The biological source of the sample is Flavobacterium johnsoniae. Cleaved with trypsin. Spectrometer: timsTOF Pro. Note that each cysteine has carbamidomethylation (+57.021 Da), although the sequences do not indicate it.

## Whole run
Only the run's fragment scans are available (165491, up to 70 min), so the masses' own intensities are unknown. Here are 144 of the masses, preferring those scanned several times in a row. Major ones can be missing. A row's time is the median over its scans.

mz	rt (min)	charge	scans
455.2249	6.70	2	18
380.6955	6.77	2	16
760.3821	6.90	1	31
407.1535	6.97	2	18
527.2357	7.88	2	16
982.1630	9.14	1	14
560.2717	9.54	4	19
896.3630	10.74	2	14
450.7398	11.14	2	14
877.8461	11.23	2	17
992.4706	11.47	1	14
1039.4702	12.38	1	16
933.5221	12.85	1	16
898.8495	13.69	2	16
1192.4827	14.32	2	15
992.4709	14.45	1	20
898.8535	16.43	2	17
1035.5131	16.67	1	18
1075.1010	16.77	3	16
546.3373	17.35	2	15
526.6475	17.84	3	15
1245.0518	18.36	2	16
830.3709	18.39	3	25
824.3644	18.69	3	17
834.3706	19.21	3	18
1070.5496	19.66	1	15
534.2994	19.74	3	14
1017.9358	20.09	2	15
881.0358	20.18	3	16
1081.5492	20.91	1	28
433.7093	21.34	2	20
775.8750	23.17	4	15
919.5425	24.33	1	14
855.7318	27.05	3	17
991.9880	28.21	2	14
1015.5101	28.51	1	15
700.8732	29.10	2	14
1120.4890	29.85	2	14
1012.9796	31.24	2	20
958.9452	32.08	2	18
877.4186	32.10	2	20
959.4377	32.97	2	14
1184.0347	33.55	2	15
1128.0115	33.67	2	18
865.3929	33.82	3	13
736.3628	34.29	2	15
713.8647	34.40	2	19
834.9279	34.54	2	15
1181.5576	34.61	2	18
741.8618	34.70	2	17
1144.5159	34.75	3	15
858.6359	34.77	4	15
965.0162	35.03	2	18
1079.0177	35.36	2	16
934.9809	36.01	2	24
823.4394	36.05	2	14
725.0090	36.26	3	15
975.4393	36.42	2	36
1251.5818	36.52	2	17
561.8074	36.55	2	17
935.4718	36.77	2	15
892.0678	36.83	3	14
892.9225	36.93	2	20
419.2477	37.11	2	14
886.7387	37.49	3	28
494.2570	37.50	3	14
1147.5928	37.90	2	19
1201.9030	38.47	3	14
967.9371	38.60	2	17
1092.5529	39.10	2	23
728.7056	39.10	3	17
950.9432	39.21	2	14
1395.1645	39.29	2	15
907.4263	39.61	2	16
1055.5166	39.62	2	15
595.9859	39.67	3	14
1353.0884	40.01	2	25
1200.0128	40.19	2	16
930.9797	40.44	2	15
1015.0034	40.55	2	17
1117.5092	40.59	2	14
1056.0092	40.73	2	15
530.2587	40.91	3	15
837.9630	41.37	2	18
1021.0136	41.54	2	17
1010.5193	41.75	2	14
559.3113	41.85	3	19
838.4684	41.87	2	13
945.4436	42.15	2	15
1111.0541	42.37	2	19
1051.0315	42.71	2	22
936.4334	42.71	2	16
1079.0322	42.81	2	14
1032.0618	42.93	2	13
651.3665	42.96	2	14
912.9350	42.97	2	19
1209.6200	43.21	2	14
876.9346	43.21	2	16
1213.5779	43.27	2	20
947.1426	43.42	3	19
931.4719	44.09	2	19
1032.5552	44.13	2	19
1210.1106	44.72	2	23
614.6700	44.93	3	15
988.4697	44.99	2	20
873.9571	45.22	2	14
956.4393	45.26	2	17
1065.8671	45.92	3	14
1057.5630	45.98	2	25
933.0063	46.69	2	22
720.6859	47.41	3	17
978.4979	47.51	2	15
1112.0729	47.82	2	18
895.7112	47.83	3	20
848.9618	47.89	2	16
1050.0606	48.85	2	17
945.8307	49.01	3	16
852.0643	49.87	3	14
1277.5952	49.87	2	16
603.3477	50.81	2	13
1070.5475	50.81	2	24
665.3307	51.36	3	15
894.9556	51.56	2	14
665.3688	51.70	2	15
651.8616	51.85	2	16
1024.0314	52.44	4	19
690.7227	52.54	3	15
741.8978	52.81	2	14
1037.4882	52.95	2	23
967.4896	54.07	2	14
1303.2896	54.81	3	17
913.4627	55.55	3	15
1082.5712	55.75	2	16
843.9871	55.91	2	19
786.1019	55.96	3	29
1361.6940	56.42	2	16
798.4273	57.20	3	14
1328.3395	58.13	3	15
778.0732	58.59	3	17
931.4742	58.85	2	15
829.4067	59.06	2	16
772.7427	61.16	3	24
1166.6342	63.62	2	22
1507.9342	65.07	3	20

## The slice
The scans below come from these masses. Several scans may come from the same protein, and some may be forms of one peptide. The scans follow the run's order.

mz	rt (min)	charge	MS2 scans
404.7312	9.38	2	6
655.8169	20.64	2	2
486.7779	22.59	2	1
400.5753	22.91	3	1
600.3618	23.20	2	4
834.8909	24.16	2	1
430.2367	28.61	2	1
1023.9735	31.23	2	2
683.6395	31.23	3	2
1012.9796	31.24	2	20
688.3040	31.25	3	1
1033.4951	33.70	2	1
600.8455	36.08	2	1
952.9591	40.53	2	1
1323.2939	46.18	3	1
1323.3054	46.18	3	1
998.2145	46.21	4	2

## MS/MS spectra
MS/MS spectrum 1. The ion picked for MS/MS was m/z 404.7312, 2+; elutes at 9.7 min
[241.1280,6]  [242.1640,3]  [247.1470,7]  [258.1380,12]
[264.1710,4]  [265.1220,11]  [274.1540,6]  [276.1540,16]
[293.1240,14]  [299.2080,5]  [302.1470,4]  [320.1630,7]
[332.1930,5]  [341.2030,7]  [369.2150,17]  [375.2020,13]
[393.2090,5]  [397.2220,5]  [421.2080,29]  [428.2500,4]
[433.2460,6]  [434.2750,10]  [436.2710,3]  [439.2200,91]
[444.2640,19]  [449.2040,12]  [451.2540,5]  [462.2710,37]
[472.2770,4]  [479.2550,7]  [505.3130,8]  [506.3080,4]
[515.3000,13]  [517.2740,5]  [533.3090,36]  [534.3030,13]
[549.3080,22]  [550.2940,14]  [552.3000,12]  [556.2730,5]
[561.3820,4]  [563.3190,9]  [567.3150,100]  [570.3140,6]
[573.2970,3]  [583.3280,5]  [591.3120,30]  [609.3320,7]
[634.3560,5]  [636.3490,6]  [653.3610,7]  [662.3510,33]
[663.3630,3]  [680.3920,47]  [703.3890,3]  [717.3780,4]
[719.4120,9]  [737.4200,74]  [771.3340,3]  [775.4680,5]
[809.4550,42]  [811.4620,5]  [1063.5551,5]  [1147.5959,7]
What each peak is: 276.1540: y2, 439.2200: y3, 567.3150: y4, 680.3920: y5, 737.4200: y6, 369.2150: y6^2+, 533.3090: b5, 662.3510: b6, 421.2080: y3-H2O, 549.3080: y4-H2O, 332.1930: y5-NH3^2+, 719.4120: y6-H2O, 515.3000: b5-H2O, 505.3130: a5, 634.3560: a6, 299.2080: internal GLK, 462.2710: internal GLKY
Top hit: AGLKYEK 99%
Protein: Long-chain fatty acid transport protein (Fjoh_1412, A5FK27)

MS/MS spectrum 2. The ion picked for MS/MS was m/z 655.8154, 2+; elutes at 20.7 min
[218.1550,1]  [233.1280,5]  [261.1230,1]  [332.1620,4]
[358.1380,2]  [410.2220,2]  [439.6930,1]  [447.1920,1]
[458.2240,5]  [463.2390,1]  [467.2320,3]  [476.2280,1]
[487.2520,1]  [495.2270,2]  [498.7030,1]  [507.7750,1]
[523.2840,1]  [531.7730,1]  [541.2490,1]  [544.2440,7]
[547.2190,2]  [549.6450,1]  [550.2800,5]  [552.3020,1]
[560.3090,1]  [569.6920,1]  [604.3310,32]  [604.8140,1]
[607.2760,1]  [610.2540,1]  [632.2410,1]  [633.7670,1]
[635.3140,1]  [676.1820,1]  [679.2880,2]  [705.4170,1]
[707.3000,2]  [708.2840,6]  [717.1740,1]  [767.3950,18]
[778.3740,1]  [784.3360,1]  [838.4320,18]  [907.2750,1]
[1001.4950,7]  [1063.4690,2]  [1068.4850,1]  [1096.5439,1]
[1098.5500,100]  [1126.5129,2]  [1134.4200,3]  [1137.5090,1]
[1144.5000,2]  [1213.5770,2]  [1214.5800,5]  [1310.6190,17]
What each peak is: 604.3310: y6, 767.3950: y7, 838.4320: y8, 1001.4950: y9, 1098.5500: y10, 1213.5770: y11, 544.2440: b5, 707.3000: b6, 1063.4690: b10, 233.1280: internal PY-CO, 261.1230: internal PY, 332.1620: internal PYA, 458.2240: internal PASTT, 495.2270: internal PYAY
Top hit: PDPYAYPASTTK 99%
Protein: Long-chain fatty acid transport protein (Fjoh_1412, A5FK27)

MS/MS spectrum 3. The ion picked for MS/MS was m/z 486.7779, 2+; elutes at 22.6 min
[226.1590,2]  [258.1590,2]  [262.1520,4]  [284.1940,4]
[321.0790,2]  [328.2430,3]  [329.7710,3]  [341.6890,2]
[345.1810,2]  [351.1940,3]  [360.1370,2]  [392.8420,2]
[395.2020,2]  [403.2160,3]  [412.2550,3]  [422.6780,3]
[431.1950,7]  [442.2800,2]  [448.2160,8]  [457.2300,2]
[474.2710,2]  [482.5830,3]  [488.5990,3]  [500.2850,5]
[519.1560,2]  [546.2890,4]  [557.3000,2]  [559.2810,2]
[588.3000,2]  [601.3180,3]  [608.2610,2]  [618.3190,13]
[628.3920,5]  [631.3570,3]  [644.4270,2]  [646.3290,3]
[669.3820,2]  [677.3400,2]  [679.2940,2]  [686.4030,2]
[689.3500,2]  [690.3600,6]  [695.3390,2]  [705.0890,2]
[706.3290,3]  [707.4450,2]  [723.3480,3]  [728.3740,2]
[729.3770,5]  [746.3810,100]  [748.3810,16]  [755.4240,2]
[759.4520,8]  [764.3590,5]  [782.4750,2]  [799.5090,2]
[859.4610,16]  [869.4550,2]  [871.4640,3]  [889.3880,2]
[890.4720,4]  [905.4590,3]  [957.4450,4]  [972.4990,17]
What each peak is: 262.1520: y2, 448.2160: y4, 618.3190: y6, 689.3500: y7, 345.1810: y7^2+, 746.3810: y8, 859.4610: y9, 284.1940: b3, 412.2550: b5, 431.1950: y4-NH3, 728.3740: y8-H2O
Top hit: IIGAGIGESR 99%
Protein: Long-chain fatty acid transport protein (Fjoh_1412, A5FK27)

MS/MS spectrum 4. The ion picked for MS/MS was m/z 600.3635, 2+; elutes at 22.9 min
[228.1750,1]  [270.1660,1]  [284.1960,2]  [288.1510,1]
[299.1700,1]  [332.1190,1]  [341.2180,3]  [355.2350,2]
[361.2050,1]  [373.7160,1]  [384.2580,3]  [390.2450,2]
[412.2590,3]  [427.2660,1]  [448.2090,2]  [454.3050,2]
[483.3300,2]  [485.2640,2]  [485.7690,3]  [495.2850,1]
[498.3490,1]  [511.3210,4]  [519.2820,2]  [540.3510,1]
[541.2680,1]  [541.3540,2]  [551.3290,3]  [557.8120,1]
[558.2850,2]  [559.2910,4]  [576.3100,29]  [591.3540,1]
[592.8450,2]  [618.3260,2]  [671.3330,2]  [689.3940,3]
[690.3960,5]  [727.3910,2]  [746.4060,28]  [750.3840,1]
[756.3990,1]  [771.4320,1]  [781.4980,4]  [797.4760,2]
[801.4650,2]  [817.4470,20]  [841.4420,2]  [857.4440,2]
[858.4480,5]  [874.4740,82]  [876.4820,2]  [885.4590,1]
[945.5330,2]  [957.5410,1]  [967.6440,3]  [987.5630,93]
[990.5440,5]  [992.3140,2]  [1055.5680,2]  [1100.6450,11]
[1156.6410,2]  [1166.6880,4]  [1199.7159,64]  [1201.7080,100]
What each peak is: 390.2450: y3, 519.2820: y4, 576.3100: y5, 689.3940: y6, 746.4060: y7, 373.7160: y7^2+, 817.4470: y8, 874.4740: y9, 987.5630: y10, 1100.6450: y11, 454.3050: b5, 511.3210: b6, 559.2910: y5-NH3, 857.4440: y9-NH3, 485.7690: y10-NH3^2+, 483.3300: a6, 591.3540: prec-H2O^2+, 1199.7159: prec, 284.1960: internal IIG, 299.1700: internal IGAG, 355.2350: internal IIGA
Top hit: VIIGAGIGESRK 99%
Protein: Long-chain fatty acid transport protein (Fjoh_1412, A5FK27)

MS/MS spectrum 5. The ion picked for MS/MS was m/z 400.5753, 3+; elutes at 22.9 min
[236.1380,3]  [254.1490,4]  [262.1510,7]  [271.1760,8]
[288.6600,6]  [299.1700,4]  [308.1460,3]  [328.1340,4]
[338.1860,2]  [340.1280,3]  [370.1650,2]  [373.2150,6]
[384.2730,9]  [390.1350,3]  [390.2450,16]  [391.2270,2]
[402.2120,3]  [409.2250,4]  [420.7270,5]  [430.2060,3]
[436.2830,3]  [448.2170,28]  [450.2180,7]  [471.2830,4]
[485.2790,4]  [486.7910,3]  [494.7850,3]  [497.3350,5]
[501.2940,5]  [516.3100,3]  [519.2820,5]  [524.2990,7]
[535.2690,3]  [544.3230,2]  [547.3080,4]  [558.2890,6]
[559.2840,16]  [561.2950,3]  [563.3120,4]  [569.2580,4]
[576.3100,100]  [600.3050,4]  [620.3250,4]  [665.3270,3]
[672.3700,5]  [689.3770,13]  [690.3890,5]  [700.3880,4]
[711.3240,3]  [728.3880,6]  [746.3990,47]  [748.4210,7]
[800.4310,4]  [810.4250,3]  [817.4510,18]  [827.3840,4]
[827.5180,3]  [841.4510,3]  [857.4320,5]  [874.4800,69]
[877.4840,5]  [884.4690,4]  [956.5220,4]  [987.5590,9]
Same neutral mass as scan 4, in a different charge state and at about the same time. The peaks in common include scan 4's y3, y4, y5, y8, y9 and y10.
What each peak is: 390.2450: y3, 519.2820: y4, 576.3100: y5, 288.6600: y5^2+, 817.4510: y8, 409.2250: y8^2+, 874.4800: y9, 987.5590: y10, 373.2150: y3-NH3, 558.2890: y5-H2O, 559.2840: y5-NH3, 672.3700: y6-NH3, 800.4310: y8-NH3, 857.4320: y9-NH3, 485.2790: y10-H2O^2+, 299.1700: internal IGAG, 430.2060: internal GESR
Top hit: VIIGAGIGESRK 99%
Protein: Long-chain fatty acid transport protein (Fjoh_1412, A5FK27)

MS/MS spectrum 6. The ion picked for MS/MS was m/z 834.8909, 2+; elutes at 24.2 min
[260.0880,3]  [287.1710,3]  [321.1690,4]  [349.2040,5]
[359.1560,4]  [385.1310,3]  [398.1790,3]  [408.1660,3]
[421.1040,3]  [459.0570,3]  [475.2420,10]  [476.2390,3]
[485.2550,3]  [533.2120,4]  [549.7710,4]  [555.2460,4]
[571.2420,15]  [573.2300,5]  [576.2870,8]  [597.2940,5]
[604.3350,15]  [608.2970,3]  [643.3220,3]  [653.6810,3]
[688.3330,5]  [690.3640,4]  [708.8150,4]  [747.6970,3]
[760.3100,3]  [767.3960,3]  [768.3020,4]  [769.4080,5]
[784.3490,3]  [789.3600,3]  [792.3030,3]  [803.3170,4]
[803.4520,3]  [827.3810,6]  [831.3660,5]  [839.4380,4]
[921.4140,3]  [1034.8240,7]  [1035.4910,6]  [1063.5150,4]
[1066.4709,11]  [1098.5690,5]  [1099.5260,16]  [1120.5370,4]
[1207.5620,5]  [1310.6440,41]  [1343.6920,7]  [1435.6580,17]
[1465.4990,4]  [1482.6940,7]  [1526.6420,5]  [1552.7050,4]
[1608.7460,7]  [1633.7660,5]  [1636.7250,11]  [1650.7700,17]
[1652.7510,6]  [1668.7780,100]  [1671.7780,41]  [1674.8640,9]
Compared with scan 2, the neutral mass is about 358.15 Da heavier. The peaks in common include that scan's y6, y7 and y10.
What each peak is: 349.2040: y3, 604.3350: y6, 767.3960: y7, 1098.5690: y10, 549.7710: y10^2+, 1310.6440: y12, 1482.6940: y14, 359.1560: b4, 571.2420: b6, 831.3660: b8, 1552.7050: y15-NH3, 1668.7780: prec
Top hit: VSGDPDPYAYPASTTK 85%
Protein: Long-chain fatty acid transport protein (Fjoh_1412, A5FK27)

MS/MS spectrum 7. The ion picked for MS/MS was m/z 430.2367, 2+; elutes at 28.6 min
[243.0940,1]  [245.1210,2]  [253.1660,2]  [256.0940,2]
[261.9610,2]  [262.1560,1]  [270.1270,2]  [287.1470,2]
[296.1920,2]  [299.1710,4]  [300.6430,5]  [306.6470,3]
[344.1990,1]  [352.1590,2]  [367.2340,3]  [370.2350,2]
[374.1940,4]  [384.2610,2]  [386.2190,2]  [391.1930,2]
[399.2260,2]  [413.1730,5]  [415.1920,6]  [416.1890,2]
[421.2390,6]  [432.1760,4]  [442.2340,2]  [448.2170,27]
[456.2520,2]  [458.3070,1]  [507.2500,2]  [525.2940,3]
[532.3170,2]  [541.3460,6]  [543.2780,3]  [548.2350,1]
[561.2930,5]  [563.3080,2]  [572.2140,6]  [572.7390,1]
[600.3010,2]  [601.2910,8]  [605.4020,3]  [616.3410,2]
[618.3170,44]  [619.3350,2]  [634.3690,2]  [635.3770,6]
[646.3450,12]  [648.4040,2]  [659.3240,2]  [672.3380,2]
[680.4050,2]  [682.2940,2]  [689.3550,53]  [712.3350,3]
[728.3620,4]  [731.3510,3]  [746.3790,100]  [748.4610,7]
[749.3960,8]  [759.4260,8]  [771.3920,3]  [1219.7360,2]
Relative to scan 3, this peptide measures about 113.08 Da lighter. The peaks in common include scan 3's y2, y4, y6, y7 and y8. Shifted by that mass: that scan's b5 to 299.1710 (b4 here).
What each peak is: 262.1560: y2, 391.1930: y3, 448.2170: y4, 561.2930: y5, 618.3170: y6, 689.3550: y7, 746.3790: y8, 299.1710: b4, 245.1210: y2-NH3, 543.2780: y5-H2O, 600.3010: y6-H2O, 601.2910: y6-NH3, 672.3380: y7-NH3, 728.3620: y8-H2O
Top hit: IGAGIGESR 99%
Protein: Long-chain fatty acid transport protein (Fjoh_1412, A5FK27)

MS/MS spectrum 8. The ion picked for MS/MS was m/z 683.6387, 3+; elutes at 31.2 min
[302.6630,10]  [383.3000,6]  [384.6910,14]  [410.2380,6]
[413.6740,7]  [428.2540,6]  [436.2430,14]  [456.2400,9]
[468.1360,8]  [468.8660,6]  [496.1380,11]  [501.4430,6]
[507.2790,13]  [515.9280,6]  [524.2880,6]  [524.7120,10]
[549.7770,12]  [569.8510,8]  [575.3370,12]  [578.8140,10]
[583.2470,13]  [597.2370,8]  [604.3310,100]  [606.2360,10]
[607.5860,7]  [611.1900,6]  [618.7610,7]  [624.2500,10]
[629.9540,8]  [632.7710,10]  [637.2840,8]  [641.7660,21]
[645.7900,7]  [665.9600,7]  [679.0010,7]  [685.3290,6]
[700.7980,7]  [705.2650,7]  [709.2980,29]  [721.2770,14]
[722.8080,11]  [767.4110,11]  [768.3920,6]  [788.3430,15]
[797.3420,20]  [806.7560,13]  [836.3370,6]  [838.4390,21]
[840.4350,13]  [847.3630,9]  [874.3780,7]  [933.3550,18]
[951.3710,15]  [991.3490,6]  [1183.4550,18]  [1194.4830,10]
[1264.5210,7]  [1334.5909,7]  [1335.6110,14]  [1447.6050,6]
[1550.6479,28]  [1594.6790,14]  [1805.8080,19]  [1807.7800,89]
What each peak is: 436.2430: y4, 507.2790: y5, 604.3310: y6, 302.6630: y6^2+, 838.4390: y8, 549.7770: y10^2+, 1334.5909: y12, 797.3420: y15^2+, 456.2400: b4, 951.3710: b9, 788.3430: y15-H2O^2+, 933.3550: b9-H2O, 1264.5210: b12-H2O, 428.2540: a4
Top hit: EINVSGDPDPYAYPASTTK plus an aluminium ion in place of three protons (+23.958 Da), site not determined 40%
Protein: Long-chain fatty acid transport protein (Fjoh_1412, A5FK27), if the peptide is right

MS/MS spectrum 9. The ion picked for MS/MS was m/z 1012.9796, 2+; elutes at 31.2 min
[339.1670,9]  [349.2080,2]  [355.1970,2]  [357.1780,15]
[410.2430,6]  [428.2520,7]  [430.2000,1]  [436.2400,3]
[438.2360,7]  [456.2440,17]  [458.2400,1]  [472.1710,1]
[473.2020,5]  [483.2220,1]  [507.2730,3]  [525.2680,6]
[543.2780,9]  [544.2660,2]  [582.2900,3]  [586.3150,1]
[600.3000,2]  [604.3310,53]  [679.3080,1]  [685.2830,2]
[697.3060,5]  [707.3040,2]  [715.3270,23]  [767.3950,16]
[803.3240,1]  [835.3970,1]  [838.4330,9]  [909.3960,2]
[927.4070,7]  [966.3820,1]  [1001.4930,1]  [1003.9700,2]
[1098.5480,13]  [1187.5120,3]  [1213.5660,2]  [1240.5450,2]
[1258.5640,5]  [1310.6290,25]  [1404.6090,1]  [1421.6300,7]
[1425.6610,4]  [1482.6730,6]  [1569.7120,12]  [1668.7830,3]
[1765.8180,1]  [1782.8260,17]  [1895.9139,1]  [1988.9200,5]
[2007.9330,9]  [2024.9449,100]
Against scan 6, this peptide measures about 356.18 Da heavier. The peaks in common include that scan's y3, y6, y7, y10, y12 and y14. Moved by the same mass: that scan's b4 to 715.3270 (b7 here), b6 to 927.4070 (b9 here).
What each peak is: 349.2080: y3, 436.2400: y4, 507.2730: y5, 604.3310: y6, 767.3950: y7, 838.4330: y8, 1001.4930: y9, 1098.5480: y10, 1213.5660: y11, 1310.6290: y12, 1425.6610: y13, 1482.6730: y14, 1569.7120: y15, 1668.7830: y16, 1782.8260: y17, 1895.9139: y18, 357.1780: b3, 456.2440: b4, 543.2780: b5, 600.3000: b6, 715.3270: b7, 927.4070: b9, 1187.5120: b11, 1258.5640: b12, 1421.6300: b13, 586.3150: y6-H2O, 1765.8180: y17-NH3, 339.1670: b3-H2O, 438.2360: b4-H2O, 525.2680: b5-H2O, 582.2900: b6-H2O, 697.3060: b7-H2O, 909.3960: b9-H2O, 1240.5450: b12-H2O, 1404.6090: b13-NH3, 428.2520: a4, 1003.9700: prec-H2O^2+, 2024.9449: prec, 473.2020: internal PDPY, 707.3040: internal PDPYAY
Top hit: EINVSGDPDPYAYPASTTK 99%
Protein: Long-chain fatty acid transport protein (Fjoh_1412, A5FK27)

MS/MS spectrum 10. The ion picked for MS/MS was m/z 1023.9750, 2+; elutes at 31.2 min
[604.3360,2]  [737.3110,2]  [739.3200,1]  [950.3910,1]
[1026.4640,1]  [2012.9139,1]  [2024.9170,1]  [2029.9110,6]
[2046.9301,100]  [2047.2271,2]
What each peak is: 604.3360: y6, 737.3110: b7, 2046.9301: prec
Top hit: EINVSGDPDPYAYPASTTK plus a sodium ion in place of a proton (+21.982 Da), site not determined 40%
Protein: Long-chain fatty acid transport protein (Fjoh_1412, A5FK27), if the peptide is right

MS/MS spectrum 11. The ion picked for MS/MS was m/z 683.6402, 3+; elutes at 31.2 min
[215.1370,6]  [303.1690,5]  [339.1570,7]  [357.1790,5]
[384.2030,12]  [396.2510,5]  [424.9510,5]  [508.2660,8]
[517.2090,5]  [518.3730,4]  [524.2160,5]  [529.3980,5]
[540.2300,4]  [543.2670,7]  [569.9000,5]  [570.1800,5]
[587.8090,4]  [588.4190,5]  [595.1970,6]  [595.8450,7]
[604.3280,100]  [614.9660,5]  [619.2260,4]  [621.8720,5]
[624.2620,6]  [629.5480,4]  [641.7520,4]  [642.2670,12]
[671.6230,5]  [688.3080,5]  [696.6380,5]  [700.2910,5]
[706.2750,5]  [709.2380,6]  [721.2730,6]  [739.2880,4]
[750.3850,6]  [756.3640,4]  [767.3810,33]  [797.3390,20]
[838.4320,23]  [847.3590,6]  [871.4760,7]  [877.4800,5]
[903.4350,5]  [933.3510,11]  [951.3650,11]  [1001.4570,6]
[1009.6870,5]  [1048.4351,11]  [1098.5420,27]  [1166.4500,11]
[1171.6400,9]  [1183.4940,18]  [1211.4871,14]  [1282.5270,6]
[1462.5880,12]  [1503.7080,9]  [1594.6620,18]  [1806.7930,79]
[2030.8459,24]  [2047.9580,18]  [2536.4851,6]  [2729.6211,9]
What each peak is: none made
Top hit: unassigned

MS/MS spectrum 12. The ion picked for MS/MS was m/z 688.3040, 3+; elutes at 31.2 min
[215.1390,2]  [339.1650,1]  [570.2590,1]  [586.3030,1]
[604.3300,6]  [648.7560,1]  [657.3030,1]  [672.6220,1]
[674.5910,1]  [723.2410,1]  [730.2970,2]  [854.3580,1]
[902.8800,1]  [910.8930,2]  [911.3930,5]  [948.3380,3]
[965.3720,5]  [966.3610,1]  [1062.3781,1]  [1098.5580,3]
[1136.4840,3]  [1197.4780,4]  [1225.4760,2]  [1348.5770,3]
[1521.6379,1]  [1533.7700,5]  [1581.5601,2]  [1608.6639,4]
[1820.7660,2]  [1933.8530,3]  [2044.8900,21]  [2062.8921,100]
What each peak is: 604.3300: y6, 1098.5580: y10, 1348.5770: y12, 1820.7660: y17, 910.8930: y17^2+, 1933.8530: y18, 965.3720: b9, 1225.4760: b11, 339.1650: b3-H2O, 948.3380: b9-NH3, 215.1390: a2, 1197.4780: a11, 2062.8921: prec
Top hit: EINVSGDPDPYAYPASTTK with a potassium ion in place of a proton (+37.956 Da) (unlocalised) 40%
Protein: Long-chain fatty acid transport protein (Fjoh_1412, A5FK27), if the peptide is right

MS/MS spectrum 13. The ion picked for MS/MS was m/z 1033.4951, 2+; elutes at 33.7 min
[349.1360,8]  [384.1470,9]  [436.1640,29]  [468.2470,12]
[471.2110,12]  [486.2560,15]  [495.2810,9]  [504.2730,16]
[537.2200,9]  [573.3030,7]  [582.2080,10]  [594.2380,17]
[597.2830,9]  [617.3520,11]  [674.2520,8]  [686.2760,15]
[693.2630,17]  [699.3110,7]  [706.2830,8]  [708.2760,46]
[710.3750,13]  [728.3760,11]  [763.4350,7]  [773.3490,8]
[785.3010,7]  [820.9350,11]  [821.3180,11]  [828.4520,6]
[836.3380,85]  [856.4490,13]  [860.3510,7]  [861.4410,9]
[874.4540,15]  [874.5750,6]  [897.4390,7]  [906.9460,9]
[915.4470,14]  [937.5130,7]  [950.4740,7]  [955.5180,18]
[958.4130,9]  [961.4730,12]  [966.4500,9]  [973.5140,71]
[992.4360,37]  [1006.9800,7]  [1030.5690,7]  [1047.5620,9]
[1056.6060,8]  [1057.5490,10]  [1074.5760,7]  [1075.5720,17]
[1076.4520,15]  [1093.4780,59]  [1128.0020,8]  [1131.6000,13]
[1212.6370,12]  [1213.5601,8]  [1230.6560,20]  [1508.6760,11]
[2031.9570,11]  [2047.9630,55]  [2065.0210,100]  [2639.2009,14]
What each peak is: 349.1360: y3, 436.1640: y4, 537.2200: y5, 594.2380: y6, 708.2760: y7, 836.3380: y8, 992.4360: y10, 1093.4780: y11, 504.2730: b5, 617.3520: b6, 874.4540: b8, 973.5140: b9, 1074.5760: b10, 1131.6000: b11, 1230.6560: b12, 1076.4520: y11-NH3, 486.2560: b5-H2O, 728.3760: b7-H2O, 856.4490: b8-H2O, 955.5180: b9-H2O, 1057.5490: b10-NH3, 1212.6370: b12-H2O
Top hit: ITTTSIEQVTGVQNGTSESN 99%
Protein: Long-chain fatty acid transport protein (Fjoh_1412, A5FK27)

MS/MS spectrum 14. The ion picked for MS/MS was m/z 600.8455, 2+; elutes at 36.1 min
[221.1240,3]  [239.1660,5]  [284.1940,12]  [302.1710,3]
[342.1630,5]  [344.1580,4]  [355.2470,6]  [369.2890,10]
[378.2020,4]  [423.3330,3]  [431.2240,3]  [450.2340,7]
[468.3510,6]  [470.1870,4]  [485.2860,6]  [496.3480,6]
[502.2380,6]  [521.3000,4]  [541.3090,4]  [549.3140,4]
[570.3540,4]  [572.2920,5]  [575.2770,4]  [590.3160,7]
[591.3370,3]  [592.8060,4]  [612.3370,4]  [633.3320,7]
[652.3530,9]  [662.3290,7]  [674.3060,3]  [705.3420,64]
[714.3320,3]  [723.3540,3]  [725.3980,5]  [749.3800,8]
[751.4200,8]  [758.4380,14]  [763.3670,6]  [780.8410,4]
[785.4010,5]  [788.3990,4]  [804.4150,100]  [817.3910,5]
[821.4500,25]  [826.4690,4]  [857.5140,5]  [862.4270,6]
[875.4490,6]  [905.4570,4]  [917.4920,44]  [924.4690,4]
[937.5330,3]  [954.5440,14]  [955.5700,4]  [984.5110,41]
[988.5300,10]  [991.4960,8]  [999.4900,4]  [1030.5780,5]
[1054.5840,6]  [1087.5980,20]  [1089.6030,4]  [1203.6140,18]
What each peak is: 590.3160: y5, 705.3420: y6, 804.4150: y7, 917.4920: y8, 1030.5780: y9, 1087.5980: y10, 284.1940: b3, 496.3480: b5, 1054.5840: b10, 924.4690: b9-NH3, 468.3510: a5
Top hit: IGLIVN(deam)NESIK 95%
Protein: Long-chain fatty acid transport protein (Fjoh_1412, A5FK27)

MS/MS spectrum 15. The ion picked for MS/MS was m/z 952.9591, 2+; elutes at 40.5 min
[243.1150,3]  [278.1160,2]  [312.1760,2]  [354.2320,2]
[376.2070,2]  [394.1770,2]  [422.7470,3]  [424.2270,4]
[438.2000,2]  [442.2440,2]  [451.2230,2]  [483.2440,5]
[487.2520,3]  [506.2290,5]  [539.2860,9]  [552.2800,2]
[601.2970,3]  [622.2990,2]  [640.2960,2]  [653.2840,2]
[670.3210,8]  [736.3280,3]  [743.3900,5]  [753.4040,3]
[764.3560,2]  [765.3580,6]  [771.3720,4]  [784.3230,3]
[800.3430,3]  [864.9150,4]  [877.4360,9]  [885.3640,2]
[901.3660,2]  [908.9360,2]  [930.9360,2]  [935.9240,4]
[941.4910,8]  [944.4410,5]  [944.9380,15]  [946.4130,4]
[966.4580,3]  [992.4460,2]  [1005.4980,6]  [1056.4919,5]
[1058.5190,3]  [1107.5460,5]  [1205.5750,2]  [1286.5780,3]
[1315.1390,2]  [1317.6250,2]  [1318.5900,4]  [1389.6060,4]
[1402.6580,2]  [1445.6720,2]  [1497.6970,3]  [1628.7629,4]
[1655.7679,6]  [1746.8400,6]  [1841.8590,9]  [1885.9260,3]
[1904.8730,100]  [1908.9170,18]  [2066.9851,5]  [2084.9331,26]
What each peak is: 539.2860: y4, 670.3210: y5, 771.3720: y6, 941.4910: y8, 1056.4919: y9, 1317.6250: y11, 1445.6720: y13, 1746.8400: y16, 653.2840: y5-NH3, 1628.7629: y15-NH3, 864.9150: y16-H2O^2+, 908.9360: y17-NH3^2+, 946.4130: b10-H2O, 944.4410: prec-NH3^2+
Top hit: ASTLSGANFDLGTMYQTK 90%
Protein: Long-chain fatty acid transport protein (Fjoh_1412, A5FK27)

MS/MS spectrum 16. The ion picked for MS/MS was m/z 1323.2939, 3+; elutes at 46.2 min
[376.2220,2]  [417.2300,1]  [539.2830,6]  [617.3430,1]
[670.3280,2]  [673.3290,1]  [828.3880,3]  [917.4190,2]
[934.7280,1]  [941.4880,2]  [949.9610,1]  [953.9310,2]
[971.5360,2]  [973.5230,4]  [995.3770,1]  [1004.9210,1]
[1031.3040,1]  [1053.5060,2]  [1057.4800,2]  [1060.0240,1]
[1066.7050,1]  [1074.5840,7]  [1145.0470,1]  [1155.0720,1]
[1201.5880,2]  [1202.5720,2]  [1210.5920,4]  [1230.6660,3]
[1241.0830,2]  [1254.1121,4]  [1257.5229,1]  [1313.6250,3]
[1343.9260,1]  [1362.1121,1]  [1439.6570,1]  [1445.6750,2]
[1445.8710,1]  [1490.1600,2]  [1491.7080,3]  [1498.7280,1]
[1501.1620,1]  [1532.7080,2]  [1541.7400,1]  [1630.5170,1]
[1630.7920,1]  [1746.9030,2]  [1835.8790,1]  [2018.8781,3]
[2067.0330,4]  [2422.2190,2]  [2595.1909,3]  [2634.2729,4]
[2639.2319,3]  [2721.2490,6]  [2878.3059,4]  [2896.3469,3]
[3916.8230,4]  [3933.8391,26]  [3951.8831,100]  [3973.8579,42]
Compared with scan 13, the neutral mass is about 1901.88 Da heavier. Recurring here: scan 13's b6, b9, b10 and b12.
What each peak is: 376.2220: y3, 539.2830: y4, 417.2300: b4, 617.3430: b6, 973.5230: b9, 1074.5840: b10, 1230.6660: b12, 2896.3469: b29
Top hit: ITTTSIEQVTGVQNGTSESNASTLSGANFDLGTM(ox)YQTK 60%
Protein: Long-chain fatty acid transport protein (Fjoh_1412, A5FK27), if the peptide is right

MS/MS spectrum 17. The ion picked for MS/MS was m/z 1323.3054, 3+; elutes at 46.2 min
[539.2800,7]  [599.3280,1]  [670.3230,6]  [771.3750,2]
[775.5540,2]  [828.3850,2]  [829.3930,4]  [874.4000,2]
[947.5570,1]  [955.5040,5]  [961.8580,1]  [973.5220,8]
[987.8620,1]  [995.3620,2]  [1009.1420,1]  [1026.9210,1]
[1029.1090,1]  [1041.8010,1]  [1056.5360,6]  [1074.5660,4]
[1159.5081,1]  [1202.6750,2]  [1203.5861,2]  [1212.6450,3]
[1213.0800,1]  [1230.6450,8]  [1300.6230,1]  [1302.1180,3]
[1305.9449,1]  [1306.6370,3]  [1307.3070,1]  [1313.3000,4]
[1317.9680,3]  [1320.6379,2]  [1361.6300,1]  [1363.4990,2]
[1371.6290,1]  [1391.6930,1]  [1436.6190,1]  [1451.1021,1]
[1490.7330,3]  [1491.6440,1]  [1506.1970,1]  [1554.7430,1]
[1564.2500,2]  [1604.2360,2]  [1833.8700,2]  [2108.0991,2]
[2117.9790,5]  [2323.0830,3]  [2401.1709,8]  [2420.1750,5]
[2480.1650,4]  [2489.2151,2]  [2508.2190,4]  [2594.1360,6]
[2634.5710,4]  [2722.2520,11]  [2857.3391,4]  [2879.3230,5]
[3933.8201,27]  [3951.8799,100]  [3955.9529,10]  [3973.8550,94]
Compared with scan 13, the neutral mass is about 1901.92 Da heavier. Shared peaks include that scan's b9, b10 and b12.
What each peak is: 539.2800: y4, 973.5220: b9, 1074.5660: b10, 1230.6450: b12, 2420.1750: b24, 599.3280: b6-H2O, 955.5040: b9-H2O, 1212.6450: b12-H2O, 2489.2151: b25-H2O, 2879.3230: b29-NH3
Top hit: ITTTSIEQVTGVQNGTSESNASTLSGANFDLGTM(ox)YQTK 60%
Protein: Long-chain fatty acid transport protein (Fjoh_1412, A5FK27), if the peptide is right

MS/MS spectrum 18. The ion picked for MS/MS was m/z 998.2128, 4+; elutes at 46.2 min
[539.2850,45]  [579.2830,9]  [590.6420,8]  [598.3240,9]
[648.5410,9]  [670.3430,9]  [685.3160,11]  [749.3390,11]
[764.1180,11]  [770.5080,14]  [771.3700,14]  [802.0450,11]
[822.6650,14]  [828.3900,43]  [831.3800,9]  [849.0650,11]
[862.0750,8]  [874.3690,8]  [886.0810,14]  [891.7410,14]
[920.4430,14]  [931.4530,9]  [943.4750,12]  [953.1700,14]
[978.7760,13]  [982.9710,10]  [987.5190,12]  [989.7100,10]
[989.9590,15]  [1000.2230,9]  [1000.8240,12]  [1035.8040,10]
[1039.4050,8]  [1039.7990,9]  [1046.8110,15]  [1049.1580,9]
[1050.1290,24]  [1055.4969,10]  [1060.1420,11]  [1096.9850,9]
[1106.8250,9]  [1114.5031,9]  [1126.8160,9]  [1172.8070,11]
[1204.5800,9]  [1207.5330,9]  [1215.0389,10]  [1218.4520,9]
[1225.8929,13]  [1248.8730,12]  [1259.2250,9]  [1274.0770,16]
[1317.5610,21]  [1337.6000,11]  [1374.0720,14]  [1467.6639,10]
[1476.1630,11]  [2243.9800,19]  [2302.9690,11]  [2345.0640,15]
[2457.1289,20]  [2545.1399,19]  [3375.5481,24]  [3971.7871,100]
What each peak is: 539.2850: y4, 771.3700: y6, 828.3900: y7, 2243.9800: b22, 2345.0640: b23, 2545.1399: b25
Top hit: ITTTSIEQVTGVQNGTSESNASTLSGANFDLGTMYQTK, carrying a calcium ion in place of two protons (+37.947 Da) at an undetermined site 40%
Protein: Long-chain fatty acid transport protein (Fjoh_1412, A5FK27), if the peptide is right

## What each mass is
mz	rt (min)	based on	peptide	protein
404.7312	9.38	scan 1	AGLKYEK	Long-chain fatty acid transport protein (A5FK27)
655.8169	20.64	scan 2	PDPYAYPASTTK	Long-chain fatty acid transport protein (A5FK27)
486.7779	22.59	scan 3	IIGAGIGESR	Long-chain fatty acid transport protein (A5FK27)
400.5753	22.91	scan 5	VIIGAGIGESRK	Long-chain fatty acid transport protein (A5FK27)
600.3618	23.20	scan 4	VIIGAGIGESRK	Long-chain fatty acid transport protein (A5FK27)
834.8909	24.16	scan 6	VSGDPDPYAYPASTTK	Long-chain fatty acid transport protein (A5FK27)
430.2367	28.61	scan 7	IGAGIGESR	Long-chain fatty acid transport protein (A5FK27)
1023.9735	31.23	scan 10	EINVSGDPDPYAYPASTTK plus a sodium ion in place of a proton (+21.982 Da), site not determined (only a guess)	Long-chain fatty acid transport protein (A5FK27), if the peptide is right
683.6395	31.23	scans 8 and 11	EINVSGDPDPYAYPASTTK with an aluminium ion in place of three protons (+23.958 Da); the site is not settled (only a guess)	Long-chain fatty acid transport protein (A5FK27), if the peptide is right
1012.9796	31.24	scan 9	EINVSGDPDPYAYPASTTK	Long-chain fatty acid transport protein (A5FK27)
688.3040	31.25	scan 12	EINVSGDPDPYAYPASTTK, carrying a potassium ion in place of a proton (+37.956 Da) at an undetermined site (only a guess)	Long-chain fatty acid transport protein (A5FK27), if the peptide is right
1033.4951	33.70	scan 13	ITTTSIEQVTGVQNGTSESN	Long-chain fatty acid transport protein (A5FK27)
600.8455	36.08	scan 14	IGLIVN(deam)NESIK	Long-chain fatty acid transport protein (A5FK27)
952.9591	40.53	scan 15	ASTLSGANFDLGTMYQTK	Long-chain fatty acid transport protein (A5FK27)
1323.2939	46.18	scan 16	ITTTSIEQVTGVQNGTSESNASTLSGANFDLGTM(ox)YQTK (uncertain)	Long-chain fatty acid transport protein (A5FK27), if the peptide is right
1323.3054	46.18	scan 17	ITTTSIEQVTGVQNGTSESNASTLSGANFDLGTM(ox)YQTK (uncertain)	Long-chain fatty acid transport protein (A5FK27), if the peptide is right
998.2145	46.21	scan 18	ITTTSIEQVTGVQNGTSESNASTLSGANFDLGTMYQTK and a calcium ion in place of two protons (+37.947 Da), position not fixed by the fragments (only a guess)	Long-chain fatty acid transport protein (A5FK27), if the peptide is right

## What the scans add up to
- Scans 1, 2, 3, 4, 5, 6, 7, 9, 13, 14 and 15: 10 peptides of Long-chain fatty acid transport protein (Fjoh_1412, A5FK27). These scans cover residues 176-213, 239-257, 264-275 and 332-349 of its 409 residues. Scans 8, 10, 12, 16, 17 and 18 may belong here too.